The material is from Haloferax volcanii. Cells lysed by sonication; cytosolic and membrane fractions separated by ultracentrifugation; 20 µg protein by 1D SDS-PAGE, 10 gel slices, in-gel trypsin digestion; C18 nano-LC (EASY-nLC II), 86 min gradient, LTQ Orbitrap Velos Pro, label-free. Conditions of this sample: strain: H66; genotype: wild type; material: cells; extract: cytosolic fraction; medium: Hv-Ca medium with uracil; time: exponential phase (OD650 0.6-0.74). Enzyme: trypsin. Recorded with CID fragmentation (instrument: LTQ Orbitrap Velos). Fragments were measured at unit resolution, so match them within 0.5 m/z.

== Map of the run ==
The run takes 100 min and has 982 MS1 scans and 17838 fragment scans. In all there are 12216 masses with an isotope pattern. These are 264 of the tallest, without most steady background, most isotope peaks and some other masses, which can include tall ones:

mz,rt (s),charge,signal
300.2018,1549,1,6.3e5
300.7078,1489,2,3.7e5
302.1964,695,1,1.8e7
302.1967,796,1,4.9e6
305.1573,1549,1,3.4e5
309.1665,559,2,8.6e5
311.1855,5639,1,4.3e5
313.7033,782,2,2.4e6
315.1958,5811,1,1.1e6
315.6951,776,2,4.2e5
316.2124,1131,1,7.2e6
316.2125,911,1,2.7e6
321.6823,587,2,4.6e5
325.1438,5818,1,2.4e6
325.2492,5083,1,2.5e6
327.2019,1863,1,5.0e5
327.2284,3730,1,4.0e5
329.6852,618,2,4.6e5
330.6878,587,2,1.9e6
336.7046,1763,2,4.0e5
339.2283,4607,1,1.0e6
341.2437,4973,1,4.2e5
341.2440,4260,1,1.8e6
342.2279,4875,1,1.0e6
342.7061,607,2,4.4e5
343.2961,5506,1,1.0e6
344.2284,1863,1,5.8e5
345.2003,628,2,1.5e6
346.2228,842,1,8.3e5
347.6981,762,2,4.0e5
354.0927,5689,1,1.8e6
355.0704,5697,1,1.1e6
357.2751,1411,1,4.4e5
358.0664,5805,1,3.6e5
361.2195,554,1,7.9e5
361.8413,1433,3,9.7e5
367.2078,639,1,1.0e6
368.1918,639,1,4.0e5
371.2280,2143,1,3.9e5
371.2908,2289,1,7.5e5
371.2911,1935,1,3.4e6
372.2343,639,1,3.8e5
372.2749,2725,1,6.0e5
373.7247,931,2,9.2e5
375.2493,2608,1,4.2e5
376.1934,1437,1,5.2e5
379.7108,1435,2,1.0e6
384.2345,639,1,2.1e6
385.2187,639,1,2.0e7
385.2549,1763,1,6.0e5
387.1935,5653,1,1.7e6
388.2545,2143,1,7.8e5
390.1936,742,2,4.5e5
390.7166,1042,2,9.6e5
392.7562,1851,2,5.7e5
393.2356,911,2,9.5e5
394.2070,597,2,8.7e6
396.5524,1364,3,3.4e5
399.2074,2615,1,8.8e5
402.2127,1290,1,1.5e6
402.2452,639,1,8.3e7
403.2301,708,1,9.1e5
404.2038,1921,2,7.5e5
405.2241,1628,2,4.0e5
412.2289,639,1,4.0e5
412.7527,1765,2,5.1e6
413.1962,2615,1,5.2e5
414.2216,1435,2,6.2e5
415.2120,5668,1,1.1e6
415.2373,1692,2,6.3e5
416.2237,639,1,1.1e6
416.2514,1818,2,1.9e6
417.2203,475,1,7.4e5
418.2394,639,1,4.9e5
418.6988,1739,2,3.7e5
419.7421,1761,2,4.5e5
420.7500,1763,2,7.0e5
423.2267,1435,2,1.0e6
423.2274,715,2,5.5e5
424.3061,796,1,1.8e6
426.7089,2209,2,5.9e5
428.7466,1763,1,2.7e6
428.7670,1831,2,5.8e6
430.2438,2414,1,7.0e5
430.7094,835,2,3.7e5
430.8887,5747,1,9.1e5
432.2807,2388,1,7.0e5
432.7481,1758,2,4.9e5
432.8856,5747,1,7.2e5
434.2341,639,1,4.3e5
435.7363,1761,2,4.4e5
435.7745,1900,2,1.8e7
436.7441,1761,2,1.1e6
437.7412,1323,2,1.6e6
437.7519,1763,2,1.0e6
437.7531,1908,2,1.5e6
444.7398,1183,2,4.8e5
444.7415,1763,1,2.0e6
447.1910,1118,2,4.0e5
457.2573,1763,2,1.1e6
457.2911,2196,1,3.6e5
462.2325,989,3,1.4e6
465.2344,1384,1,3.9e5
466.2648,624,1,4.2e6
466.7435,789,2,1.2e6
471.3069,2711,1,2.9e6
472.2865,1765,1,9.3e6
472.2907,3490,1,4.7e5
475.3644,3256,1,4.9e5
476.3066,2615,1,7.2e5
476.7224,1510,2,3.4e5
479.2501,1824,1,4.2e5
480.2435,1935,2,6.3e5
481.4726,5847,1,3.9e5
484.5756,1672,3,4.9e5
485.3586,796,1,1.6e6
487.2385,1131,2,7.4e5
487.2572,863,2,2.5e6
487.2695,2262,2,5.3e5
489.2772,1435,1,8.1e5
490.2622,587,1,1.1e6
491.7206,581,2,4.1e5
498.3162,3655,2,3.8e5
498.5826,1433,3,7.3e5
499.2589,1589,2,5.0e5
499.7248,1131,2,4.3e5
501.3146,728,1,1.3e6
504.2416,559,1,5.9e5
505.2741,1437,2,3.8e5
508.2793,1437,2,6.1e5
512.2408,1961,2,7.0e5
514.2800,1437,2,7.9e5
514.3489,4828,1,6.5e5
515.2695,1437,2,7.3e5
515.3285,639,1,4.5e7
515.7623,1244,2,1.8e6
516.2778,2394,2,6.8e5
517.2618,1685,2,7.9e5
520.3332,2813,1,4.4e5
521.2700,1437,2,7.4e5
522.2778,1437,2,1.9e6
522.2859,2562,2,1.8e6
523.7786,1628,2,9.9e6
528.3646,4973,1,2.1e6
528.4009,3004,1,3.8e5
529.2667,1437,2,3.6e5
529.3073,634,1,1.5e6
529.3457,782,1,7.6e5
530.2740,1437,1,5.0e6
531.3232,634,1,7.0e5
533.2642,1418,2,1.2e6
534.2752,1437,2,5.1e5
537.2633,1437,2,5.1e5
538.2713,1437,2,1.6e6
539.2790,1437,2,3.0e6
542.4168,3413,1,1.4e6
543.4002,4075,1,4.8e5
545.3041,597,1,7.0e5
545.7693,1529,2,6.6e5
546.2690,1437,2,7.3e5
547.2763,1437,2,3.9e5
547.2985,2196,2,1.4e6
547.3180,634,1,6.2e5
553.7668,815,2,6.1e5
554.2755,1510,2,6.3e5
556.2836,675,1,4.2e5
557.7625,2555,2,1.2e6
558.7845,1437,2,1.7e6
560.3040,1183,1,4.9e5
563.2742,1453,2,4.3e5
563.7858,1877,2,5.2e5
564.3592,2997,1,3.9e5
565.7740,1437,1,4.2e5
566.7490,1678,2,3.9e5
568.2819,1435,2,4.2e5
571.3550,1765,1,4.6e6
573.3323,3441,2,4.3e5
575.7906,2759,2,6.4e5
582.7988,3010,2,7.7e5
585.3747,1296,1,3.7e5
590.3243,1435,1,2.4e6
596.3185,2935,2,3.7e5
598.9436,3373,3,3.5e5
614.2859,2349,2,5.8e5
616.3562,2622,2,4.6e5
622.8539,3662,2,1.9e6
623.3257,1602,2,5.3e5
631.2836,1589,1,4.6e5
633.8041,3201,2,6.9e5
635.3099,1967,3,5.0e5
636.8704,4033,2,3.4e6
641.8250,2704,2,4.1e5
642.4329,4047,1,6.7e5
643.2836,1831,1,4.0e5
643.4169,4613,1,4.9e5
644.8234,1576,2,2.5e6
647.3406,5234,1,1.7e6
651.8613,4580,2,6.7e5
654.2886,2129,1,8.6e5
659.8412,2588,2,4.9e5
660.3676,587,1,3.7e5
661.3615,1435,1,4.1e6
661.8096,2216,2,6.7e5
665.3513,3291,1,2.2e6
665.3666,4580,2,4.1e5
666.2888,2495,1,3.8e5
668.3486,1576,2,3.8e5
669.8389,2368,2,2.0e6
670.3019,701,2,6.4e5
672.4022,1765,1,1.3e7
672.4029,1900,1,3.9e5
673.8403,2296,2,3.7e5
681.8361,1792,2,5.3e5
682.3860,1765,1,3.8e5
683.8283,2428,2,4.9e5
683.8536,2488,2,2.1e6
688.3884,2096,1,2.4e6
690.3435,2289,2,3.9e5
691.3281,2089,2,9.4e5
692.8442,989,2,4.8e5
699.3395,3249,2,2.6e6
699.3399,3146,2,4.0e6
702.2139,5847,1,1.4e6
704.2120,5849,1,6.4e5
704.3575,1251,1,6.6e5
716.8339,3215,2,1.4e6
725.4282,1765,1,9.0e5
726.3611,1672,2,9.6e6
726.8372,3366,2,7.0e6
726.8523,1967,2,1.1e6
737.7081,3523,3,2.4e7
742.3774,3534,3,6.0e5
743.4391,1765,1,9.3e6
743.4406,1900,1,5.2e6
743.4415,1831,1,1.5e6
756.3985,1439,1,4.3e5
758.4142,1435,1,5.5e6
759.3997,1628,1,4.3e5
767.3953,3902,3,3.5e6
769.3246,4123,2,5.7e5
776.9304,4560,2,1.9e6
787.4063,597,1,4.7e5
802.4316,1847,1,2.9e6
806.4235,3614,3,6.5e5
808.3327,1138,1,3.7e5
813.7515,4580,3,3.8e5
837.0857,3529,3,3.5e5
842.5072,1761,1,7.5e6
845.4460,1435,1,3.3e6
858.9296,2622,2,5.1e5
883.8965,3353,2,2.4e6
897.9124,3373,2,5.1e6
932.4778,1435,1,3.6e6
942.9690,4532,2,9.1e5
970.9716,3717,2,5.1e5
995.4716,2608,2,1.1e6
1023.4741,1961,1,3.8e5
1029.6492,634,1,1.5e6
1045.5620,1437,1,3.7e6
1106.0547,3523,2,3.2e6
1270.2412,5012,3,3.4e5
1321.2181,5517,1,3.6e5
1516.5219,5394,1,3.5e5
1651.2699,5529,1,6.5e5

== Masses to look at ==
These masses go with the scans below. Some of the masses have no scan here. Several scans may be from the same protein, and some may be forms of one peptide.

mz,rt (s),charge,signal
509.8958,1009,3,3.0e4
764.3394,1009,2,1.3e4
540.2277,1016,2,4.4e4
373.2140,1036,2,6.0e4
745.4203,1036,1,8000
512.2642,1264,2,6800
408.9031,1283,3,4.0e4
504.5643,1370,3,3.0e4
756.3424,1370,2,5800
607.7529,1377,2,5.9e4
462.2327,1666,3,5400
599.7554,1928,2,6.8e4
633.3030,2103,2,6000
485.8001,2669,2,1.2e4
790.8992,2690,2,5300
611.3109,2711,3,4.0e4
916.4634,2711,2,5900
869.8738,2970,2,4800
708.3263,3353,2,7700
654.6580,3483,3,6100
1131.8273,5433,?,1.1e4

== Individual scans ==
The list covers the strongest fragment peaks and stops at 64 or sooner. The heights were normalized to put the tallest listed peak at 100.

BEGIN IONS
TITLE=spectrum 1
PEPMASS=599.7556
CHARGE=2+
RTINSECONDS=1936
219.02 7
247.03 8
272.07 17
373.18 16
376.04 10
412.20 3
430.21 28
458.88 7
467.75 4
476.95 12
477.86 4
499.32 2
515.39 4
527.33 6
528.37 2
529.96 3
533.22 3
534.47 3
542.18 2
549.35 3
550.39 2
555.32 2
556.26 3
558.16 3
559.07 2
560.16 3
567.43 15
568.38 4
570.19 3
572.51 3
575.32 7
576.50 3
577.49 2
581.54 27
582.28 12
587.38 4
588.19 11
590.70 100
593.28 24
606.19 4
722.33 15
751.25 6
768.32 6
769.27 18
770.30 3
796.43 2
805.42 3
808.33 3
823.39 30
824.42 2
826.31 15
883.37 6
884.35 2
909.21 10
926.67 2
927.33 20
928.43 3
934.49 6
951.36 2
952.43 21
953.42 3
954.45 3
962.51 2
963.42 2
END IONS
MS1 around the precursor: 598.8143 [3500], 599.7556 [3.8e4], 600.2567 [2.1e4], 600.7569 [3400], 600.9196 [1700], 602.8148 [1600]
Annotated peaks: 219.02 = a2+, 247.03 = b2+, 272.07 = y2+, 373.18 = y3+, 376.04 = b3+, 430.21 = y4+, 476.95 = y8++ or b4+, 542.18 = y9++, 575.32 = y5-H2O+, 576.50 = y5-H2O+ isotope, 588.19 = b5-H2O+, 590.70 = precursor-H2O++, 593.28 = y5+, 606.19 = b5+, 722.33 = y6+, 751.25 = b6-H2O+, 769.27 = b6+, 770.30 = b6+ isotope, 805.42 = y7-H2O+, 808.33 = b7-H2O+, 823.39 = y7+, 824.42 = y7+ isotope, 826.31 = b7+, 909.21 = b8-H2O+, 927.33 = b8+, 928.43 = b8+ isotope, 934.49 = y8-H2O+, 952.43 = y8+, 953.42 = y8+ isotope
Potential peptides: {"DMETEYGTPR": 0.99}
Protein: Adenylate kinase (adk, A0A558G9H6)

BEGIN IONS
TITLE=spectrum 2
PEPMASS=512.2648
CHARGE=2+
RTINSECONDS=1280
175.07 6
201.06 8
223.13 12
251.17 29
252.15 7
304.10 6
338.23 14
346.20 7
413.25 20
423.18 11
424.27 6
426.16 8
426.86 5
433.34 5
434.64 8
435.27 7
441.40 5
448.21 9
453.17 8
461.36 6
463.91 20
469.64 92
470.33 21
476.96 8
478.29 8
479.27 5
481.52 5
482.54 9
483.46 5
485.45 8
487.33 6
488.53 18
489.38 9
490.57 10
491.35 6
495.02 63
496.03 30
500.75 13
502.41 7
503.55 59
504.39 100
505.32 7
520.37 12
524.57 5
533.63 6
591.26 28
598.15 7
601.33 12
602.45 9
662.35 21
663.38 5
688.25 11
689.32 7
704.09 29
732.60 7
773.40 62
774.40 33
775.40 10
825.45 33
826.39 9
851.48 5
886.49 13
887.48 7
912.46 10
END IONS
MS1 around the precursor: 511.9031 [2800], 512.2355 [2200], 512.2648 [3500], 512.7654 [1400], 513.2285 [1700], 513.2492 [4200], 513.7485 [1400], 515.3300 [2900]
Annotated peaks: 175.07 = y1+, 223.13 = a2+, 251.17 = b2+, 304.10 = y2+, 423.18 = b4+, 502.41 = y4+, 503.55 = precursor-H2O++, 601.33 = y5+, 773.40 = y7+, 774.40 = y7+ isotope, 886.49 = y8+, 887.48 = y8+ isotope
Potential peptides: {"HLGDVTPER": 0.99}
Protein: DNA-directed RNA polymerase subunit Rpo7 (rpo7, A0A558GF16)

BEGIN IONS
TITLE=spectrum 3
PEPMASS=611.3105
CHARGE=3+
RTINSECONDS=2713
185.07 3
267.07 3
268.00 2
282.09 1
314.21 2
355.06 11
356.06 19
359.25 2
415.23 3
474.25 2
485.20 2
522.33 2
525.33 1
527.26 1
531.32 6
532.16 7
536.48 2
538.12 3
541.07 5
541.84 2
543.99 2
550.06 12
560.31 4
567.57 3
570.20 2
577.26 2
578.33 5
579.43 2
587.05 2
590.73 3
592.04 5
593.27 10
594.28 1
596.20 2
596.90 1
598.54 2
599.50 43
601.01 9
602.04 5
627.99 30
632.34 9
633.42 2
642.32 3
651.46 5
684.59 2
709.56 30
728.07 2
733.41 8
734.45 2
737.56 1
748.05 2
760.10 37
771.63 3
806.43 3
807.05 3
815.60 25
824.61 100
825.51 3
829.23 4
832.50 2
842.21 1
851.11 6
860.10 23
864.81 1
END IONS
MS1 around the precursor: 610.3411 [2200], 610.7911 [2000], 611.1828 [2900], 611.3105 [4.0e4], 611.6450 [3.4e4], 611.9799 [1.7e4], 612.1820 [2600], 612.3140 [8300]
Annotated peaks: 185.07 = b2+, 415.23 = b4+, 485.20 = y9++, 531.32 = y5+, 550.06 = y10++ or y15+++, 560.31 = b5-H2O+, 578.33 = b5+, 579.43 = b5+ isotope, 599.50 = y11++, 601.01 = b11++, 627.99 = y12++, 632.34 = y6+, 633.42 = y6+ isotope, 651.46 = b12++, 709.56 = y13++, 733.41 = y7+, 760.10 = y14++, 815.60 = y15-H2O++ or y8-NH3+, 824.61 = y15++, 860.10 = y16++
Potential peptides: {"LAETYGVEHVTTGDALR": 0.99}
Protein: Adenylate kinase (adk, A0A558G9H6)

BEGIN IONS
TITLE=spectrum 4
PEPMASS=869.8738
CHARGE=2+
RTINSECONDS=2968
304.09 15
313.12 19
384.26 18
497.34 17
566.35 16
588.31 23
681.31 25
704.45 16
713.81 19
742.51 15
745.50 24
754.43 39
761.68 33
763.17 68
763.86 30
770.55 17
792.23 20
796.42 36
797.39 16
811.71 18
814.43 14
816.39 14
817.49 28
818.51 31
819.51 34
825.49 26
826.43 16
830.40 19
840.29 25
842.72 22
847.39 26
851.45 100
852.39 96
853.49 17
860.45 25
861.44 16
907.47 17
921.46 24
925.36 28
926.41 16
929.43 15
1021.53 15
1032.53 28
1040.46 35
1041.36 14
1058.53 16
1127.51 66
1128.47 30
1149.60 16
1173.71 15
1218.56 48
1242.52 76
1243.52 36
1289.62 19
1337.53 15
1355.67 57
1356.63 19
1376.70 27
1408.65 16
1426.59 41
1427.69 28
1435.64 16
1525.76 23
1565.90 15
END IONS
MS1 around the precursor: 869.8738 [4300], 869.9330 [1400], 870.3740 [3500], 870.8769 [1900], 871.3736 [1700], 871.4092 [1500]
Annotated peaks: 304.09 = y2+, 313.12 = b3+, 384.26 = b4+, 497.34 = b5+, 566.35 = y4+, 681.31 = y5+, 713.81 = y12++, 796.42 = y6+, 814.43 = b8+, 925.36 = y7+, 926.41 = y7+ isotope, 1040.46 = y8+, 1041.36 = y8+ isotope, 1058.53 = b10+, 1127.51 = y9+, 1128.47 = y9+ isotope, 1242.52 = y10+, 1243.52 = y10+ isotope, 1337.53 = y11-H2O+, 1355.67 = y11+, 1356.63 = y11+ isotope, 1408.65 = y12-H2O+, 1426.59 = y12+, 1427.69 = y12+ isotope, 1435.64 = b13+, 1525.76 = y13+
Potential peptides: {"NVVALDSDEDDFDER": 0.99}
Protein: Hydantoinase B/oxoprolinase family protein (JK351_17780, A0A8T5C564)

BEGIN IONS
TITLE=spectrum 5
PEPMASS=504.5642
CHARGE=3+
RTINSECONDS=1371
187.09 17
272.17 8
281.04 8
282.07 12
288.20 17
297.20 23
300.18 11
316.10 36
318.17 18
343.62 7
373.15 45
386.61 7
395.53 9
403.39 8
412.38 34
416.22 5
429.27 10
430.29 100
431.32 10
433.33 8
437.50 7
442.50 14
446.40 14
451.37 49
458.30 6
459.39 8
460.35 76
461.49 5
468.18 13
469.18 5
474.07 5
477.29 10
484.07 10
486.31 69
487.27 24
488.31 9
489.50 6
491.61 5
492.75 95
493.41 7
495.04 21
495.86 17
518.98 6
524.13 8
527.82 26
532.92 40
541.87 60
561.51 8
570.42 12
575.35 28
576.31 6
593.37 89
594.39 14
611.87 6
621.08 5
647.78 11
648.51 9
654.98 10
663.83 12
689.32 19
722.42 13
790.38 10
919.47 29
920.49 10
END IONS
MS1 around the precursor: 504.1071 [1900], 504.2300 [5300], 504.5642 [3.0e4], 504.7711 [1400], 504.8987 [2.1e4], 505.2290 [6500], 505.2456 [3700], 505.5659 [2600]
Compared with scan 1, the neutral mass is about 313.17 Da heavier. Shared peaks include that scan's y2+, y3+, y4+, y5+ and y6+. Moved by the same mass: scan 1's b3+ to 689.32 (b6+ here), b5+ to 919.47 (b8+ here).
Annotated peaks: 272.17 = y2+, 297.20 = b3-NH3+ or y5++, 373.15 = y3+, 403.39 = y7-H2O++, 412.38 = y7++, 429.27 = b4+, 430.29 = y4+, 431.32 = y4+ isotope, 451.37 = b8-H2O++, 460.35 = b8++, 532.92 = b9-H2O++, 541.87 = b9++, 561.51 = b10-H2O++, 570.42 = b10++, 575.35 = y5-H2O+, 593.37 = y5+, 594.39 = y5+ isotope, 611.87 = b11-H2O++, 621.08 = b11++, 654.98 = y11-H2O++, 663.83 = y11++, 689.32 = b6+, 722.42 = y6+, 790.38 = b7+, 919.47 = b8+, 920.49 = b8+ isotope
Potential peptides: {"ANKDMETEYGTPR": 0.99}
Protein: Adenylate kinase (adk, A0A558G9H6)

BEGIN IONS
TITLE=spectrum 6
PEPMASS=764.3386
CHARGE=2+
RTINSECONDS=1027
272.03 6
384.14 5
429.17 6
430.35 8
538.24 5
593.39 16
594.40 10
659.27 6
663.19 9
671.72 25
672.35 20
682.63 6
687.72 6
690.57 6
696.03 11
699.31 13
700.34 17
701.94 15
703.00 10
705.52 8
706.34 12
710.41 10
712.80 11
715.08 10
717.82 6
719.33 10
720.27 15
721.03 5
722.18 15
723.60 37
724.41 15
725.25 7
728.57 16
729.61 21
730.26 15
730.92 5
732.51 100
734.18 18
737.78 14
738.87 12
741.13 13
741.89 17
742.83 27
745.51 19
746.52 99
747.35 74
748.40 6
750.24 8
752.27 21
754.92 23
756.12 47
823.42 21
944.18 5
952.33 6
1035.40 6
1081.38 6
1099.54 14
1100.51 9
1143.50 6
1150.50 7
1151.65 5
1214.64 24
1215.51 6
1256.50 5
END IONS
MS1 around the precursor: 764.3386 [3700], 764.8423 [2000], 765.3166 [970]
Against scan 5, the neutral mass is about 15.99 Da heavier. The peaks in common include that scan's b4+, y2+, y4+, y5+ and y6+.
Annotated peaks: 272.03 = y2+, 429.17 = b4+, 430.35 = y4+, 593.39 = y5+, 722.18 = y6+, 823.42 = y7+, 952.33 = y8+, 1099.54 = y9+, 1100.51 = y9+ isotope, 1214.64 = y10+, 1215.51 = y10+ isotope, 1256.50 = b11+
Potential peptides: {"ANKDM(ox)ETEYGTPR": 0.99}
Protein: Adenylate kinase (adk, A0A558G9H6)

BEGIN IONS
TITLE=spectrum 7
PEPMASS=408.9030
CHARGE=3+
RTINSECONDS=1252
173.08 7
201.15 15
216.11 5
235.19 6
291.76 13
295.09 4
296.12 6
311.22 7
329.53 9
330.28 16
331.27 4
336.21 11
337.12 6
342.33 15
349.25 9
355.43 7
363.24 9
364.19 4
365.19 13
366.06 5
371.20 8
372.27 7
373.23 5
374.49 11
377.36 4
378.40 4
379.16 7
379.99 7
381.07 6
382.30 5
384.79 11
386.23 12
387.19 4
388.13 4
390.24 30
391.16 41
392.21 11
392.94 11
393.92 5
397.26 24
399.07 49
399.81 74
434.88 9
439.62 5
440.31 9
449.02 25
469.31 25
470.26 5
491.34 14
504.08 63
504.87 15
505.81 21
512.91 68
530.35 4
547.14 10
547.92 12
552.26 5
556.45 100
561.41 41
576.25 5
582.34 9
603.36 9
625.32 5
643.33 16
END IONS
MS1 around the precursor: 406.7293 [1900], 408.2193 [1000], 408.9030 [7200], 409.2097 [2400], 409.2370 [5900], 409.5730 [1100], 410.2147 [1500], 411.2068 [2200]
Annotated peaks: 201.15 = b2+, 291.76 = y5++, 311.22 = b3-H2O+, 349.25 = y6++, 384.79 = y7++, 449.02 = y8++, 469.31 = y4+, 470.26 = y4+ isotope, 491.34 = b9++, 512.91 = y9++, 556.45 = y10++, 582.34 = y5+, 643.33 = b6+
Potential peptides: {"LSQQADLPKPK": 0.99}
Protein: Protease HtpX homolog (htpX, A0A6C0UMT3)

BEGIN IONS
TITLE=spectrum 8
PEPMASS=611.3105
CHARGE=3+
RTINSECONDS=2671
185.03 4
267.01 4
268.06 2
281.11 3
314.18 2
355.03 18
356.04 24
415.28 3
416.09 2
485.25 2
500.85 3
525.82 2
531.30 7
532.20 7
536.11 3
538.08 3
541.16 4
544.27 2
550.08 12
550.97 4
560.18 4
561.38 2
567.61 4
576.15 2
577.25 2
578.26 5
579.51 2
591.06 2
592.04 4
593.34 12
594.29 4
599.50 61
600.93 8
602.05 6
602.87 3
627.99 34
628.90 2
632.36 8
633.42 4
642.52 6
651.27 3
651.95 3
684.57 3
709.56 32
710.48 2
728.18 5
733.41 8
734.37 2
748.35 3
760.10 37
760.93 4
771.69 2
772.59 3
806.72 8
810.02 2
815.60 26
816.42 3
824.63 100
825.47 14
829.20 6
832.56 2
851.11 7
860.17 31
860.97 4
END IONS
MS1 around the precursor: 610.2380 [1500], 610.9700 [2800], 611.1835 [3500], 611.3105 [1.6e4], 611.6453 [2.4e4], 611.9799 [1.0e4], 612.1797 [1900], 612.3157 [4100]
The same precursor as scan 3. Recurring here: that scan's y7+, y9++, y11++, y12++, y13++, y14++, y15++ and y16++.
Annotated peaks: 185.03 = b2+, 314.18 = b3+, 415.28 = b4+, 485.25 = y9++, 531.30 = y5+, 550.08 = y10++ or y15+++, 578.26 = b5+, 599.50 = y11++, 627.99 = y12++, 632.36 = y6+, 709.56 = y13++, 733.41 = y7+, 760.10 = y14++, 815.60 = y15-H2O++, 824.63 = y15++, 832.56 = y8+, 860.17 = y16++
Potential peptides: {"LAETYGVEHVTTGDALR": 0.99}
Protein: Adenylate kinase (adk, A0A558G9H6)

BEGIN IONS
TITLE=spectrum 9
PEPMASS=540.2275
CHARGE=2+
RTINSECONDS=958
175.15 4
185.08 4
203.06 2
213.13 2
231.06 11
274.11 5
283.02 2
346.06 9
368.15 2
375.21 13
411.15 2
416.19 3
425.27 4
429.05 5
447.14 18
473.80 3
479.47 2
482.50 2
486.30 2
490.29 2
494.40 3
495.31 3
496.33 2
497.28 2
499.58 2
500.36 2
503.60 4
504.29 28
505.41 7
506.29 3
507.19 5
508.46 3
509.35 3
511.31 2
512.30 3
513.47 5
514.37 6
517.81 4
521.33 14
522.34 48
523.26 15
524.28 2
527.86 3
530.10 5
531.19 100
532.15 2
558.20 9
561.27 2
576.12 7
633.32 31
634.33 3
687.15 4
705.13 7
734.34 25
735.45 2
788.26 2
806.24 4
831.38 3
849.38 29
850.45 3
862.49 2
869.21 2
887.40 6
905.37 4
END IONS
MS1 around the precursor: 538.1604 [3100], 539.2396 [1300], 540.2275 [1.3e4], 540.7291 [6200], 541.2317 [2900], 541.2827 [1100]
Annotated peaks: 175.15 = y1+, 203.06 = a2+, 213.13 = b2-H2O+, 231.06 = b2+, 274.11 = y2+, 346.06 = b3+, 375.21 = y3+, 425.27 = y7++, 429.05 = b4-H2O+, 447.14 = b4+, 486.30 = y4-H2O+, 504.29 = y4+, 505.41 = y4+ isotope, 531.19 = precursor-H2O++, 558.20 = b5-H2O+, 576.12 = b5+, 633.32 = y5+, 634.33 = y5+ isotope, 687.15 = b6-H2O+, 705.13 = b6+, 734.34 = y6+, 735.45 = y6+ isotope, 788.26 = b7-H2O+, 806.24 = b7+, 831.38 = y7-H2O+, 849.38 = y7+, 850.45 = y7+ isotope, 887.40 = b8-H2O+, 905.37 = b8+
Potential peptides: {"DDDTEETVR": 0.99}
Protein: Adenylate kinase (adk, A0A558G9H6)

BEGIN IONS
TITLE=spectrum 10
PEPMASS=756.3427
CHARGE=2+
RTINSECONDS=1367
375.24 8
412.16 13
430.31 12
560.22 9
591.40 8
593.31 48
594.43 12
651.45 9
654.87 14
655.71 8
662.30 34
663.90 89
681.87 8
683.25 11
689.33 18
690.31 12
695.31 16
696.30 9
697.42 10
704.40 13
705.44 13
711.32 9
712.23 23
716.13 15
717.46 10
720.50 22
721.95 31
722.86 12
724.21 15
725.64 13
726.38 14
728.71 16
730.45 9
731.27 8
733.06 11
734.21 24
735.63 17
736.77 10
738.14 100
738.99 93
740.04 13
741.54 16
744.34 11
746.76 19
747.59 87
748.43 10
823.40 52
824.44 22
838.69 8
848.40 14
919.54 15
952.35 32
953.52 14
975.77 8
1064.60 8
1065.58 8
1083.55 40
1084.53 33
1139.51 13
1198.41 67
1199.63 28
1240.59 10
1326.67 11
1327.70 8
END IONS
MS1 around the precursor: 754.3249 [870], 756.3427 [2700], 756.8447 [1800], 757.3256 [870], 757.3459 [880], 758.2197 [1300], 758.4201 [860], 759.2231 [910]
The same neutral mass as scan 5, at another charge and at about the same time. Shared peaks include scan 5's b6+, b8+, y4+, y5+ and y11++.
Annotated peaks: 430.31 = y4+, 560.22 = b5+, 593.31 = y5+, 594.43 = y5+ isotope, 663.90 = y11++, 689.33 = b6+, 747.59 = precursor-H2O++, 823.40 = y7+, 824.44 = y7+ isotope, 919.54 = b8+, 952.35 = y8+, 953.52 = y8+ isotope, 1064.60 = b9-H2O+, 1083.55 = y9+, 1084.53 = y9+ isotope, 1139.51 = b10+, 1198.41 = y10+, 1240.59 = b11+, 1326.67 = y11+, 1327.70 = y11+ isotope
Potential peptides: {"ANKDMETEYGTPR": 0.99}
Protein: Adenylate kinase (adk, A0A558G9H6)

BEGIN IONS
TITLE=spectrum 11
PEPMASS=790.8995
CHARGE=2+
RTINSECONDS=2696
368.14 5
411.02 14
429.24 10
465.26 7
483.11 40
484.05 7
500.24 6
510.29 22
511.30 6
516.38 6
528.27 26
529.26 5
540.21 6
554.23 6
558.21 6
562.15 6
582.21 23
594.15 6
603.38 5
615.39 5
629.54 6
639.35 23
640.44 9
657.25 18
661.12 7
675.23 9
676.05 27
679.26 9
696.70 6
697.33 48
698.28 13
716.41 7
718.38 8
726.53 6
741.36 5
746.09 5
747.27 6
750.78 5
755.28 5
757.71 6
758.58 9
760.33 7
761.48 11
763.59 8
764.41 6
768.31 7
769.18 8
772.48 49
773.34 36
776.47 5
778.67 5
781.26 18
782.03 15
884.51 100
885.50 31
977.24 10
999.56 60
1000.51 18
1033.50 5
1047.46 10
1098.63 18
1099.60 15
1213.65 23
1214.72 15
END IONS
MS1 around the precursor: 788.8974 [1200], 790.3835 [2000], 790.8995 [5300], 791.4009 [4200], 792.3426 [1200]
Annotated peaks: 368.14 = b3+, 465.26 = b4-H2O+, 483.11 = b4+, 484.05 = b4+ isotope, 500.24 = y9++, 516.38 = y4+, 554.23 = a5+, 582.21 = b5+, 615.39 = y5+, 676.05 = y12++, 679.26 = b6-H2O+, 697.33 = b6+, 698.28 = b6+ isotope, 716.41 = y6+, 726.53 = y13++, 776.47 = b7-H2O+, 884.51 = y8+, 885.50 = y8+ isotope, 999.56 = y9+, 1000.51 = y9+ isotope, 1047.46 = b10-H2O+, 1098.63 = y10+, 1099.60 = y10+ isotope, 1213.65 = y11+, 1214.72 = y11+ isotope
Potential peptides: {"(ac)-STHDVDPATVEVIR": 0.99}
Protein: Hydantoinase B/oxoprolinase family protein (JK351_17780, A0A8T5C564)

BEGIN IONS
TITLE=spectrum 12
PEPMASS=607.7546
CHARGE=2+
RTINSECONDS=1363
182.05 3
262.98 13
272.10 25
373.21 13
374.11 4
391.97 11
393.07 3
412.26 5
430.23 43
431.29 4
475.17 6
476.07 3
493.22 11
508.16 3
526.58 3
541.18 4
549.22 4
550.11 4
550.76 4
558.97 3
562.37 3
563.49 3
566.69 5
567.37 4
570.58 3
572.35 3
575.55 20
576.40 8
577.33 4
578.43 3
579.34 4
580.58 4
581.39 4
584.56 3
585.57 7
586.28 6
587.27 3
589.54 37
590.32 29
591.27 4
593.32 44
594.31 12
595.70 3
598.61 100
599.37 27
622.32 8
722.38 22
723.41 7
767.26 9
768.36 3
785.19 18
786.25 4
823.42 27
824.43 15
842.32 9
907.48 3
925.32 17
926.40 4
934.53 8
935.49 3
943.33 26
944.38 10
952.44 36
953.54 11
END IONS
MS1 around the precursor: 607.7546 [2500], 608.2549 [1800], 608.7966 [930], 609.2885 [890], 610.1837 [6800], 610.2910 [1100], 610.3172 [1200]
Relative to scan 1, this peptide measures about 16.00 Da heavier. Recurring here: scan 1's y2+, y3+, y4+, y5+, y6+, y7+ and y8+. Moved by the same mass: scan 1's b2+ to 262.98, b3+ to 391.97, b5+ to 622.32, b6+ to 785.19, b7+ to 842.32.
Annotated peaks: 262.98 = b2+, 272.10 = y2+, 373.21 = y3+, 391.97 = b3+, 393.07 = b3+ isotope, 430.23 = y4+, 431.29 = y4+ isotope, 475.17 = b4-H2O+, 476.07 = b4-H2O+ isotope, 493.22 = b4+, 593.32 = y5+, 594.31 = y5+ isotope, 598.61 = precursor-H2O++, 622.32 = b5+, 722.38 = y6+, 723.41 = y6+ isotope, 767.26 = b6-H2O+, 768.36 = b6-H2O+ isotope, 785.19 = b6+, 786.25 = b6+ isotope, 823.42 = y7+, 824.43 = y7+ isotope, 842.32 = b7+, 925.32 = b8-H2O+, 926.40 = b8-H2O+ isotope, 943.33 = b8+, 944.38 = b8+ isotope, 952.44 = y8+, 953.54 = y8+ isotope
Potential peptides: {"DM(ox)ETEYGTPR": 0.99}
Protein: Adenylate kinase (adk, A0A558G9H6)

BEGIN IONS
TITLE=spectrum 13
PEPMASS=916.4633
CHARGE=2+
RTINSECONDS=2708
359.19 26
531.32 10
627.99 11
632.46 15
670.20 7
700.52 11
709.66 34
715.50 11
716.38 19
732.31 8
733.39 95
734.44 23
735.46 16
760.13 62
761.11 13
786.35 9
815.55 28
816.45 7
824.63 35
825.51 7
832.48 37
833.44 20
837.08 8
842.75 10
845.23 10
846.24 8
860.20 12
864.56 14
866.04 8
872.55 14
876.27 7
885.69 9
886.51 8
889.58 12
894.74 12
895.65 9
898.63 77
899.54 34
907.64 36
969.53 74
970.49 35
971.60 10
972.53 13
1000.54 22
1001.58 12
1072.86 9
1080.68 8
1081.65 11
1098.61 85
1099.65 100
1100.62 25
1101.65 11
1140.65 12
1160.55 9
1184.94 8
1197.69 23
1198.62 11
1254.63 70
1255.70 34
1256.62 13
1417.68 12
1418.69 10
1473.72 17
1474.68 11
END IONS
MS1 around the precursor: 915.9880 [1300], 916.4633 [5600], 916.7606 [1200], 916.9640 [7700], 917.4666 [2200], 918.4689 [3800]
Same neutral mass as scan 3, in a different charge state and at about the same time. The peaks in common include scan 3's y5+, y6+, y7+, y12++, y13++, y14++, y15++ and y16++.
Annotated peaks: 359.19 = y3+, 531.32 = y5+, 627.99 = y12++, 632.46 = y6+, 700.52 = y13-H2O++, 709.66 = y13++, 715.50 = y7-H2O+, 716.38 = b7-H2O+ or y7-NH3+, 733.39 = y7+, 734.44 = b7+, 760.13 = y14++, 815.55 = y15-H2O++ or y8-NH3+, 824.63 = y15++, 832.48 = y8+, 833.44 = y8+ isotope, 860.20 = y16++, 907.64 = precursor-H2O++, 969.53 = y9+, 970.49 = y9+ isotope, 972.53 = a9+, 1000.54 = b9+, 1001.58 = b9+ isotope, 1080.68 = y10-H2O+, 1081.65 = b10-H2O+ or y10-NH3+, 1098.61 = y10+, 1099.65 = b10+, 1100.62 = b10+ isotope, 1197.69 = y11+, 1198.62 = y11+ isotope, 1254.63 = y12+, 1255.70 = y12+ isotope, 1417.68 = y13+, 1418.69 = y13+ isotope, 1473.72 = b14+, 1474.68 = b14+ isotope
Potential peptides: {"LAETYGVEHVTTGDALR": 0.99}
Protein: Adenylate kinase (adk, A0A558G9H6)

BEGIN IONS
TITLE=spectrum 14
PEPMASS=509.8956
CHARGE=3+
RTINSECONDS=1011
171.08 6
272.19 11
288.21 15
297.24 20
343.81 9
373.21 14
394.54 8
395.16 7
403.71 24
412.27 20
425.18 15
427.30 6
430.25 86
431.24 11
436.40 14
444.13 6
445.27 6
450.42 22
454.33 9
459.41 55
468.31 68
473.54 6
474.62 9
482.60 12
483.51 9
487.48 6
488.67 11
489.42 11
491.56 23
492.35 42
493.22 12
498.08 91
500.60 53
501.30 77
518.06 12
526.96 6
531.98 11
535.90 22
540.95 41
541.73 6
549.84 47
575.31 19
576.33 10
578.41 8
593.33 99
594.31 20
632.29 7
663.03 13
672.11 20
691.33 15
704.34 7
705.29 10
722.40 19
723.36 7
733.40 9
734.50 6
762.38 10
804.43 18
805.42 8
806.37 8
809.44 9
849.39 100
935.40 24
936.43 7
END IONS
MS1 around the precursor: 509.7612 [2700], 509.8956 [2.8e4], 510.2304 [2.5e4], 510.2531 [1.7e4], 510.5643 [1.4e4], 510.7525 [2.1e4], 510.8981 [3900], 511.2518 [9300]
Same neutral mass as scan 6, at another charge and at about the same time. The peaks in common include scan 6's y2+, y4+, y5+ and y6+.
Annotated peaks: 272.19 = y2+, 297.24 = b3-NH3+ or y5++, 373.21 = y3+, 430.25 = y4+, 431.24 = y4+ isotope, 459.41 = b8-H2O++, 468.31 = b8++, 540.95 = b9-H2O++, 549.84 = b9++, 575.31 = y5-H2O+, 578.41 = b10++, 593.33 = y5+, 594.31 = y5+ isotope, 672.11 = y11++, 704.34 = y6-H2O+, 705.29 = b6+, 722.40 = y6+, 723.36 = y6+ isotope, 935.40 = b8+, 936.43 = b8+ isotope
Potential peptides: {"ANKDM(ox)ETEYGTPR": 0.99}
Protein: Adenylate kinase (adk, A0A558G9H6)

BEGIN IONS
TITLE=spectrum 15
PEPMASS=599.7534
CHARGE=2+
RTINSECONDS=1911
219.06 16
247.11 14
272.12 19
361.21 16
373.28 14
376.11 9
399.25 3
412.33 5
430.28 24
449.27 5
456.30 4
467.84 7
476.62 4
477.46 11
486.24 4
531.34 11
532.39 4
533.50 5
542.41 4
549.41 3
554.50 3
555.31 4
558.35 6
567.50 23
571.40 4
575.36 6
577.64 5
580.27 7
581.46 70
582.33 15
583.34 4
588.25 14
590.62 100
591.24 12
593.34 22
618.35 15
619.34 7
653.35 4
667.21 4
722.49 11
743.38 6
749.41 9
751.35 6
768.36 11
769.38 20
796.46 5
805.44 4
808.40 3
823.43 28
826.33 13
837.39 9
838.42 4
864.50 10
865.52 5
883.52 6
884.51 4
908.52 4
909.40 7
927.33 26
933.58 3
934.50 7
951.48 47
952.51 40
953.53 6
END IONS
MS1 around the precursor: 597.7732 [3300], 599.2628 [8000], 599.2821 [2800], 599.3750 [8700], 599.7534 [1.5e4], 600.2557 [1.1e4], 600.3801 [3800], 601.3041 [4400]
Same precursor as scan 1 and at about the same time. Recurring here: that scan's y2+, y3+, y4+, y5+, y6+, y7+, y8+ and y9++.
Annotated peaks: 219.06 = a2+, 247.11 = b2+, 272.12 = y2+, 373.28 = y3+, 376.11 = b3+, 430.28 = y4+, 449.27 = a4+, 542.41 = y9++, 575.36 = y5-H2O+, 588.25 = b5-H2O+, 590.62 = precursor-H2O++, 593.34 = y5+, 722.49 = y6+, 751.35 = b6-H2O+, 769.38 = b6+, 805.44 = y7-H2O+, 808.40 = b7-H2O+, 823.43 = y7+, 826.33 = b7+, 909.40 = b8-H2O+, 927.33 = b8+, 934.50 = y8-H2O+, 952.51 = y8+, 953.53 = y8+ isotope
Potential peptides: {"DMETEYGTPR": 0.99}
Protein: Adenylate kinase (adk, A0A558G9H6)

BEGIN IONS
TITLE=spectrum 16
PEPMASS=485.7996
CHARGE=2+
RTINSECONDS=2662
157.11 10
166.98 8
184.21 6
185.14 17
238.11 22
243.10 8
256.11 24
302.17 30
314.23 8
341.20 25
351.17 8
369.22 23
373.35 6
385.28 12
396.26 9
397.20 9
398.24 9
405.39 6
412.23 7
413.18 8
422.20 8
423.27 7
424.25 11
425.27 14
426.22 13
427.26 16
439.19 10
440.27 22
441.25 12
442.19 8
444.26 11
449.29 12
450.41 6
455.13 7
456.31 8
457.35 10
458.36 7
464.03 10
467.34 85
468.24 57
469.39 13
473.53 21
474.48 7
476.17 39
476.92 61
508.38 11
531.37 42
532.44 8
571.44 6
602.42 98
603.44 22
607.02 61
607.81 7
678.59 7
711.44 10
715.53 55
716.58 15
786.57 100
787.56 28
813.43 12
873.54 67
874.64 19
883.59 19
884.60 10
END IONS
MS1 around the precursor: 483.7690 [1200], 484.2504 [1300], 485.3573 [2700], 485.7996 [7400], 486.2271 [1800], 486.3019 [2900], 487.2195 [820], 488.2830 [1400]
Annotated peaks: 157.11 = a2+, 185.14 = b2+, 238.11 = b3-H2O+, 243.10 = y2-NH3+, 256.11 = b3+, 302.17 = y6++, 341.20 = a4+, 351.17 = b4-H2O+, 369.22 = b4+, 373.35 = y3+, 412.23 = a5+, 422.20 = b5-H2O+, 427.26 = y4-NH3+, 440.27 = b5+, 444.26 = y4+, 476.92 = precursor-H2O++, 531.37 = y5+, 532.44 = y5+ isotope, 602.42 = y6+, 603.44 = y6+ isotope, 711.44 = b8+, 715.53 = y7+, 716.58 = y7+ isotope, 786.57 = y8+, 787.56 = y8+ isotope, 873.54 = y9+, 874.64 = y9+ isotope
Potential peptides: {"PSALASALLK": 0.99}
Protein: Protease HtpX homolog (htpX, A0A6C0UMT3)

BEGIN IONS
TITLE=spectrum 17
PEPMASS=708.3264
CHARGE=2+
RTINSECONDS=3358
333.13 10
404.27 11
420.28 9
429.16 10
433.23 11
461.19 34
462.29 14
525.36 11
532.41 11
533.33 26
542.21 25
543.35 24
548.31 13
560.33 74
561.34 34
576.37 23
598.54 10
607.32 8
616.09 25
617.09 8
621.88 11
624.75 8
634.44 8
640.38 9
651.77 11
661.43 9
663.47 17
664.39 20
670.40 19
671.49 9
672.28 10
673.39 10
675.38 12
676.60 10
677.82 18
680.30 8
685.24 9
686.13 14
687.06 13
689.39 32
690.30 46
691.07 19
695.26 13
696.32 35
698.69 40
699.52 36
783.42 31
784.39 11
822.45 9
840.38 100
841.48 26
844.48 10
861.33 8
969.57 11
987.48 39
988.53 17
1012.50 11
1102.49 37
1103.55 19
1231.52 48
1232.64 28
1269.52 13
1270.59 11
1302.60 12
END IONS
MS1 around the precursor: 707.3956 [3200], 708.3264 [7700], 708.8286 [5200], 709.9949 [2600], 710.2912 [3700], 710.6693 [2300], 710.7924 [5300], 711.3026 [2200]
Annotated peaks: 333.13 = y2+, 404.27 = y3+, 429.16 = b4+, 533.33 = y4+, 548.31 = a5+, 576.37 = b5+, 651.77 = y11++, 696.32 = y5+, 783.42 = y6+, 784.39 = y6+ isotope, 840.38 = y7+, 841.48 = y7+ isotope, 987.48 = y8+, 988.53 = y8+ isotope, 1012.50 = b9+, 1102.49 = y9+, 1103.55 = y9+ isotope, 1231.52 = y10+, 1232.64 = y10+ isotope, 1269.52 = b11+, 1270.59 = b11+ isotope, 1302.60 = y11+
Potential peptides: {"IAEDFGSYEAWK": 0.99}
Protein: Superoxide dismutase [Mn] 1 (sod1, Q03300) (or a close relative)

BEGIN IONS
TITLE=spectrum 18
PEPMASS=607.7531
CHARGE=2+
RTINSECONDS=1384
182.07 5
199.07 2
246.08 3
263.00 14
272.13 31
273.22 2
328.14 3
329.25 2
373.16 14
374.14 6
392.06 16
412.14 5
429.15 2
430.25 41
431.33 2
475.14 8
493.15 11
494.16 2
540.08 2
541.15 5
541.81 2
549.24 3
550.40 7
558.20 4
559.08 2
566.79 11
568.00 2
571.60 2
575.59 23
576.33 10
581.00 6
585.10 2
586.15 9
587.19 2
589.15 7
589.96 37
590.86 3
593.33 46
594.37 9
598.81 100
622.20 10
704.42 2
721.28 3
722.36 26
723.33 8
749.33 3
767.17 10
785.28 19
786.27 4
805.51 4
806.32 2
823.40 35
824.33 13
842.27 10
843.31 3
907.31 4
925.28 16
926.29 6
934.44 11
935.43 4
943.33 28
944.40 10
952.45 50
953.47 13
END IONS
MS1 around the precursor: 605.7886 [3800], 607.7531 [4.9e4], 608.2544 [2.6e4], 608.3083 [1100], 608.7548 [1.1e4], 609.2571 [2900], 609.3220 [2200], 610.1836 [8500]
Same precursor as scan 12 and at about the same time. Recurring here: that scan's b8+, y2+, y3+, y4+, y5+, y6+, y7+ and y8+.
Annotated peaks: 246.08 = b2-NH3+, 263.00 = b2+, 272.13 = y2+, 373.16 = y3+, 392.06 = b3+, 430.25 = y4+, 431.33 = y4+ isotope, 475.14 = b4-H2O+, 493.15 = b4+, 494.16 = b4+ isotope, 550.40 = y9++, 576.33 = y5-NH3+, 593.33 = y5+, 594.37 = y5+ isotope, 598.81 = precursor-H2O++, 622.20 = b5+, 704.42 = y6-H2O+, 722.36 = y6+, 723.33 = y6+ isotope, 767.17 = b6-H2O+, 785.28 = b6+, 786.27 = b6+ isotope, 823.40 = y7+, 824.33 = y7+ isotope, 842.27 = b7+, 843.31 = b7+ isotope, 925.28 = b8-H2O+, 926.29 = b8-H2O+ isotope, 934.44 = y8-H2O+, 943.33 = b8+, 944.40 = b8+ isotope, 952.45 = y8+, 953.47 = y8+ isotope
Potential peptides: {"DM(ox)ETEYGTPR": 0.99}
Protein: Adenylate kinase (adk, A0A558G9H6)

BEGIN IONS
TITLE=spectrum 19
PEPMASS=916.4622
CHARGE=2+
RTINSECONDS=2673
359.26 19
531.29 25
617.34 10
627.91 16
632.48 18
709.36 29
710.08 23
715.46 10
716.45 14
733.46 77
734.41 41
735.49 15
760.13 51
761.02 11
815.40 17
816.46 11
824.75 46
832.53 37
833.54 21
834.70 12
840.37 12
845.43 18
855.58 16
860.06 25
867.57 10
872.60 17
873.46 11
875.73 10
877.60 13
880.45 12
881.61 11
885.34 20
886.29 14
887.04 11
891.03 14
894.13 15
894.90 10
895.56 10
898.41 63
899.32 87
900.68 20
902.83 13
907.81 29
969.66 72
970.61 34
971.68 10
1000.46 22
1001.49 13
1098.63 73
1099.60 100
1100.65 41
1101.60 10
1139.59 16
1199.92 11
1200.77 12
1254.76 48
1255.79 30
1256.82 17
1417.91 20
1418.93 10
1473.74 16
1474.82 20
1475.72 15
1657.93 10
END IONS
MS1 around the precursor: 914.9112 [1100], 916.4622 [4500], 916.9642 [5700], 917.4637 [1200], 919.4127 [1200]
Same neutral mass as scan 3, at another charge. The peaks in common include that scan's y5+, y6+, y7+, y12++, y13++, y14++, y15++ and y16++.
Annotated peaks: 359.26 = y3+, 531.29 = y5+, 617.34 = b6-H2O+, 627.91 = y12++, 632.48 = y6+, 709.36 = y13++, 715.46 = y7-H2O+, 716.45 = b7-H2O+ or y7-NH3+, 733.46 = y7+, 760.13 = y14++, 824.75 = y15++, 832.53 = y8+, 833.54 = y8+ isotope, 845.43 = b8-H2O+, 860.06 = y16++, 907.81 = precursor-H2O++, 969.66 = y9+, 970.61 = y9+ isotope, 1000.46 = b9+, 1001.49 = b9+ isotope, 1098.63 = y10+, 1099.60 = b10+, 1100.65 = b10+ isotope, 1200.77 = b11+, 1254.76 = y12+, 1255.79 = y12+ isotope, 1417.91 = y13+, 1418.93 = y13+ isotope, 1473.74 = b14+, 1657.93 = b16+
Potential peptides: {"LAETYGVEHVTTGDALR": 0.99}
Protein: Adenylate kinase (adk, A0A558G9H6)

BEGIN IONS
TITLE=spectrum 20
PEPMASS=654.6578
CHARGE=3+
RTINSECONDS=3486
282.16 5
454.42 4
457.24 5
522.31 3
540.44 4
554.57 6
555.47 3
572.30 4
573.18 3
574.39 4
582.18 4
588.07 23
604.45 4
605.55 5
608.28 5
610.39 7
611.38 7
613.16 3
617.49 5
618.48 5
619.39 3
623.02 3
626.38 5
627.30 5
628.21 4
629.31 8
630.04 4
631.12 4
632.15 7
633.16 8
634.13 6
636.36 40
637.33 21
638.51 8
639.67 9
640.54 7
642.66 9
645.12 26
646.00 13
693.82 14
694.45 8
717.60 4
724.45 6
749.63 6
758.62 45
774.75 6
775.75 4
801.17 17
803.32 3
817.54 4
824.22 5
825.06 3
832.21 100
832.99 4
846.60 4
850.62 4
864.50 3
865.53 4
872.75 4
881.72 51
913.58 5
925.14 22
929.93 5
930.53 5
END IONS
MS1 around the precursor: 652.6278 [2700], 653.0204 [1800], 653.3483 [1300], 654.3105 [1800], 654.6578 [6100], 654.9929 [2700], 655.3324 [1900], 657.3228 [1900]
Annotated peaks: 572.30 = y9++, 588.07 = y14+++, 629.31 = y10++, 693.82 = y11++, 758.62 = y12++, 832.21 = y13++, 881.72 = y14++, 913.58 = y7+, 925.14 = y15++
Potential peptides: {"LSVFEENTEPVIEHYR": 0.99}
Protein: Adenylate kinase (adk, A0A558G9H6)

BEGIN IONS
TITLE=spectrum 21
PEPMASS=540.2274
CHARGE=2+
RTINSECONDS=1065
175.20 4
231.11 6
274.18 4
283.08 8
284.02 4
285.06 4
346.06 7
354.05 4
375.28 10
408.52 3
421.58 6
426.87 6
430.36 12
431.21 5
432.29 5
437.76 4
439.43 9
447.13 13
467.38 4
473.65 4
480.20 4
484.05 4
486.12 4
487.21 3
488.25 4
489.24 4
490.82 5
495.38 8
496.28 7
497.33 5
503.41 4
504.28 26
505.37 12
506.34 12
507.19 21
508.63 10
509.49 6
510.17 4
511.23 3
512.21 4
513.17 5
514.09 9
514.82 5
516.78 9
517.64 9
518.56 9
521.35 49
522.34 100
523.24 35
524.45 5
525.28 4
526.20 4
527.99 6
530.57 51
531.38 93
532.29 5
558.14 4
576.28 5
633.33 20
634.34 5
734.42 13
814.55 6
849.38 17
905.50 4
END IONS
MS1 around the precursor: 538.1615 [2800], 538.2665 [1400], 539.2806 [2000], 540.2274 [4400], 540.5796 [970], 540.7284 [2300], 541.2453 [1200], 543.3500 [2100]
Same precursor as scan 9, but 2 min later. The peaks in common include that scan's b5+, y1+, y2+, y3+, y4+, y5+, y6+ and y7+.
Annotated peaks: 175.20 = y1+, 231.11 = b2+, 274.18 = y2+, 346.06 = b3+, 375.28 = y3+, 447.13 = b4+, 504.28 = y4+, 531.38 = precursor-H2O++, 558.14 = b5-H2O+, 576.28 = b5+, 633.33 = y5+, 634.34 = y5+ isotope, 734.42 = y6+, 849.38 = y7+
Potential peptides: {"DDDTEETVR": 0.99}
Protein: Adenylate kinase (adk, A0A558G9H6)

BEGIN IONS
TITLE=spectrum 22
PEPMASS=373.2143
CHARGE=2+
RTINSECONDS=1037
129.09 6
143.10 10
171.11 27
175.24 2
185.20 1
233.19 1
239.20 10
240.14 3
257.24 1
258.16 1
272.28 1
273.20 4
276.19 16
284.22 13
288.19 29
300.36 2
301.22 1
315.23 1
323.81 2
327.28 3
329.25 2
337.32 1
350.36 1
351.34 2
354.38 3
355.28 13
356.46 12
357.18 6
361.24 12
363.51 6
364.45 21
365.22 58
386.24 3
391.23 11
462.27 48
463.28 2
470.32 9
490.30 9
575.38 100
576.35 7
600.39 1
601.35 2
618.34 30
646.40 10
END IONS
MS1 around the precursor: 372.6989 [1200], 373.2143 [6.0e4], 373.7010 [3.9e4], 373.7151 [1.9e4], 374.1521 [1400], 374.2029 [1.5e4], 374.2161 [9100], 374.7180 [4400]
Annotated peaks: 143.10 = a2+, 171.11 = b2+, 175.24 = y1+, 276.19 = y2+, 284.22 = b3+, 288.19 = y5++, 327.28 = a4+, 355.28 = b4+, 364.45 = precursor-H2O++, 391.23 = y3+, 462.27 = y4+, 463.28 = y4+ isotope, 470.32 = b5+, 575.38 = y5+, 576.35 = y5+ isotope, 646.40 = y6+
Potential peptides: {"VAIADTR": 0.99}
Protein: Protease HtpX homolog (htpX, A0A6C0UMT3)

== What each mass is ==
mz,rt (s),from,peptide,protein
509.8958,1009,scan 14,ANKDM(ox)ETEYGTPR,adk
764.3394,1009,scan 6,ANKDM(ox)ETEYGTPR,adk
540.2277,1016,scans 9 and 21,DDDTEETVR,adk
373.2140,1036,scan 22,VAIADTR,htpX
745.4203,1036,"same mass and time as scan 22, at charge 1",VAIADTR,htpX
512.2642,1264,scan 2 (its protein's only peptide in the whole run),HLGDVTPER,rpo7 (rests on one peptide)
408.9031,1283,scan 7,LSQQADLPKPK,htpX
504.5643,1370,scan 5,ANKDMETEYGTPR,adk
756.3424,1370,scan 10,ANKDMETEYGTPR,adk
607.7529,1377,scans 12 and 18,DM(ox)ETEYGTPR,adk
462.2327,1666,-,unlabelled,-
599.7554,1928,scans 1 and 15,DMETEYGTPR,adk
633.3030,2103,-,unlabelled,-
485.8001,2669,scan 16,PSALASALLK,htpX
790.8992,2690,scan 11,(ac)-STHDVDPATVEVIR,Hydantoinase B/oxoprolinase family protein (A0A8T5C564)
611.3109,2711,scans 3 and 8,LAETYGVEHVTTGDALR,adk
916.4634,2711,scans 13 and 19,LAETYGVEHVTTGDALR,adk
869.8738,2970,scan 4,NVVALDSDEDDFDER,Hydantoinase B/oxoprolinase family protein (A0A8T5C564)
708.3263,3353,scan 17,IAEDFGSYEAWK,sod1 (or a close relative)
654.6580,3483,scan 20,LSVFEENTEPVIEHYR,adk
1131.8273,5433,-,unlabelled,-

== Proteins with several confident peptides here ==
- Scans 1, 3, 5, 6, 8, 9, 10, 12, 13, 14, 15, 18, 19, 20 and 21: 5 peptides of Adenylate kinase (adk, A0A558G9H6). These scans cover residues 22-51, 154-162 and 165-180 of its 208 residues.
- Scans 4 and 11: 2 peptides of Hydantoinase B/oxoprolinase family protein (JK351_17780, A0A8T5C564). These scans cover residues 2-15 and 485-499 of its 591 residues.
- Scans 7, 16 and 22: 3 peptides of Protease HtpX homolog (htpX, A0A6C0UMT3). These scans cover residues 87-104 and 225-234 of its 293 residues.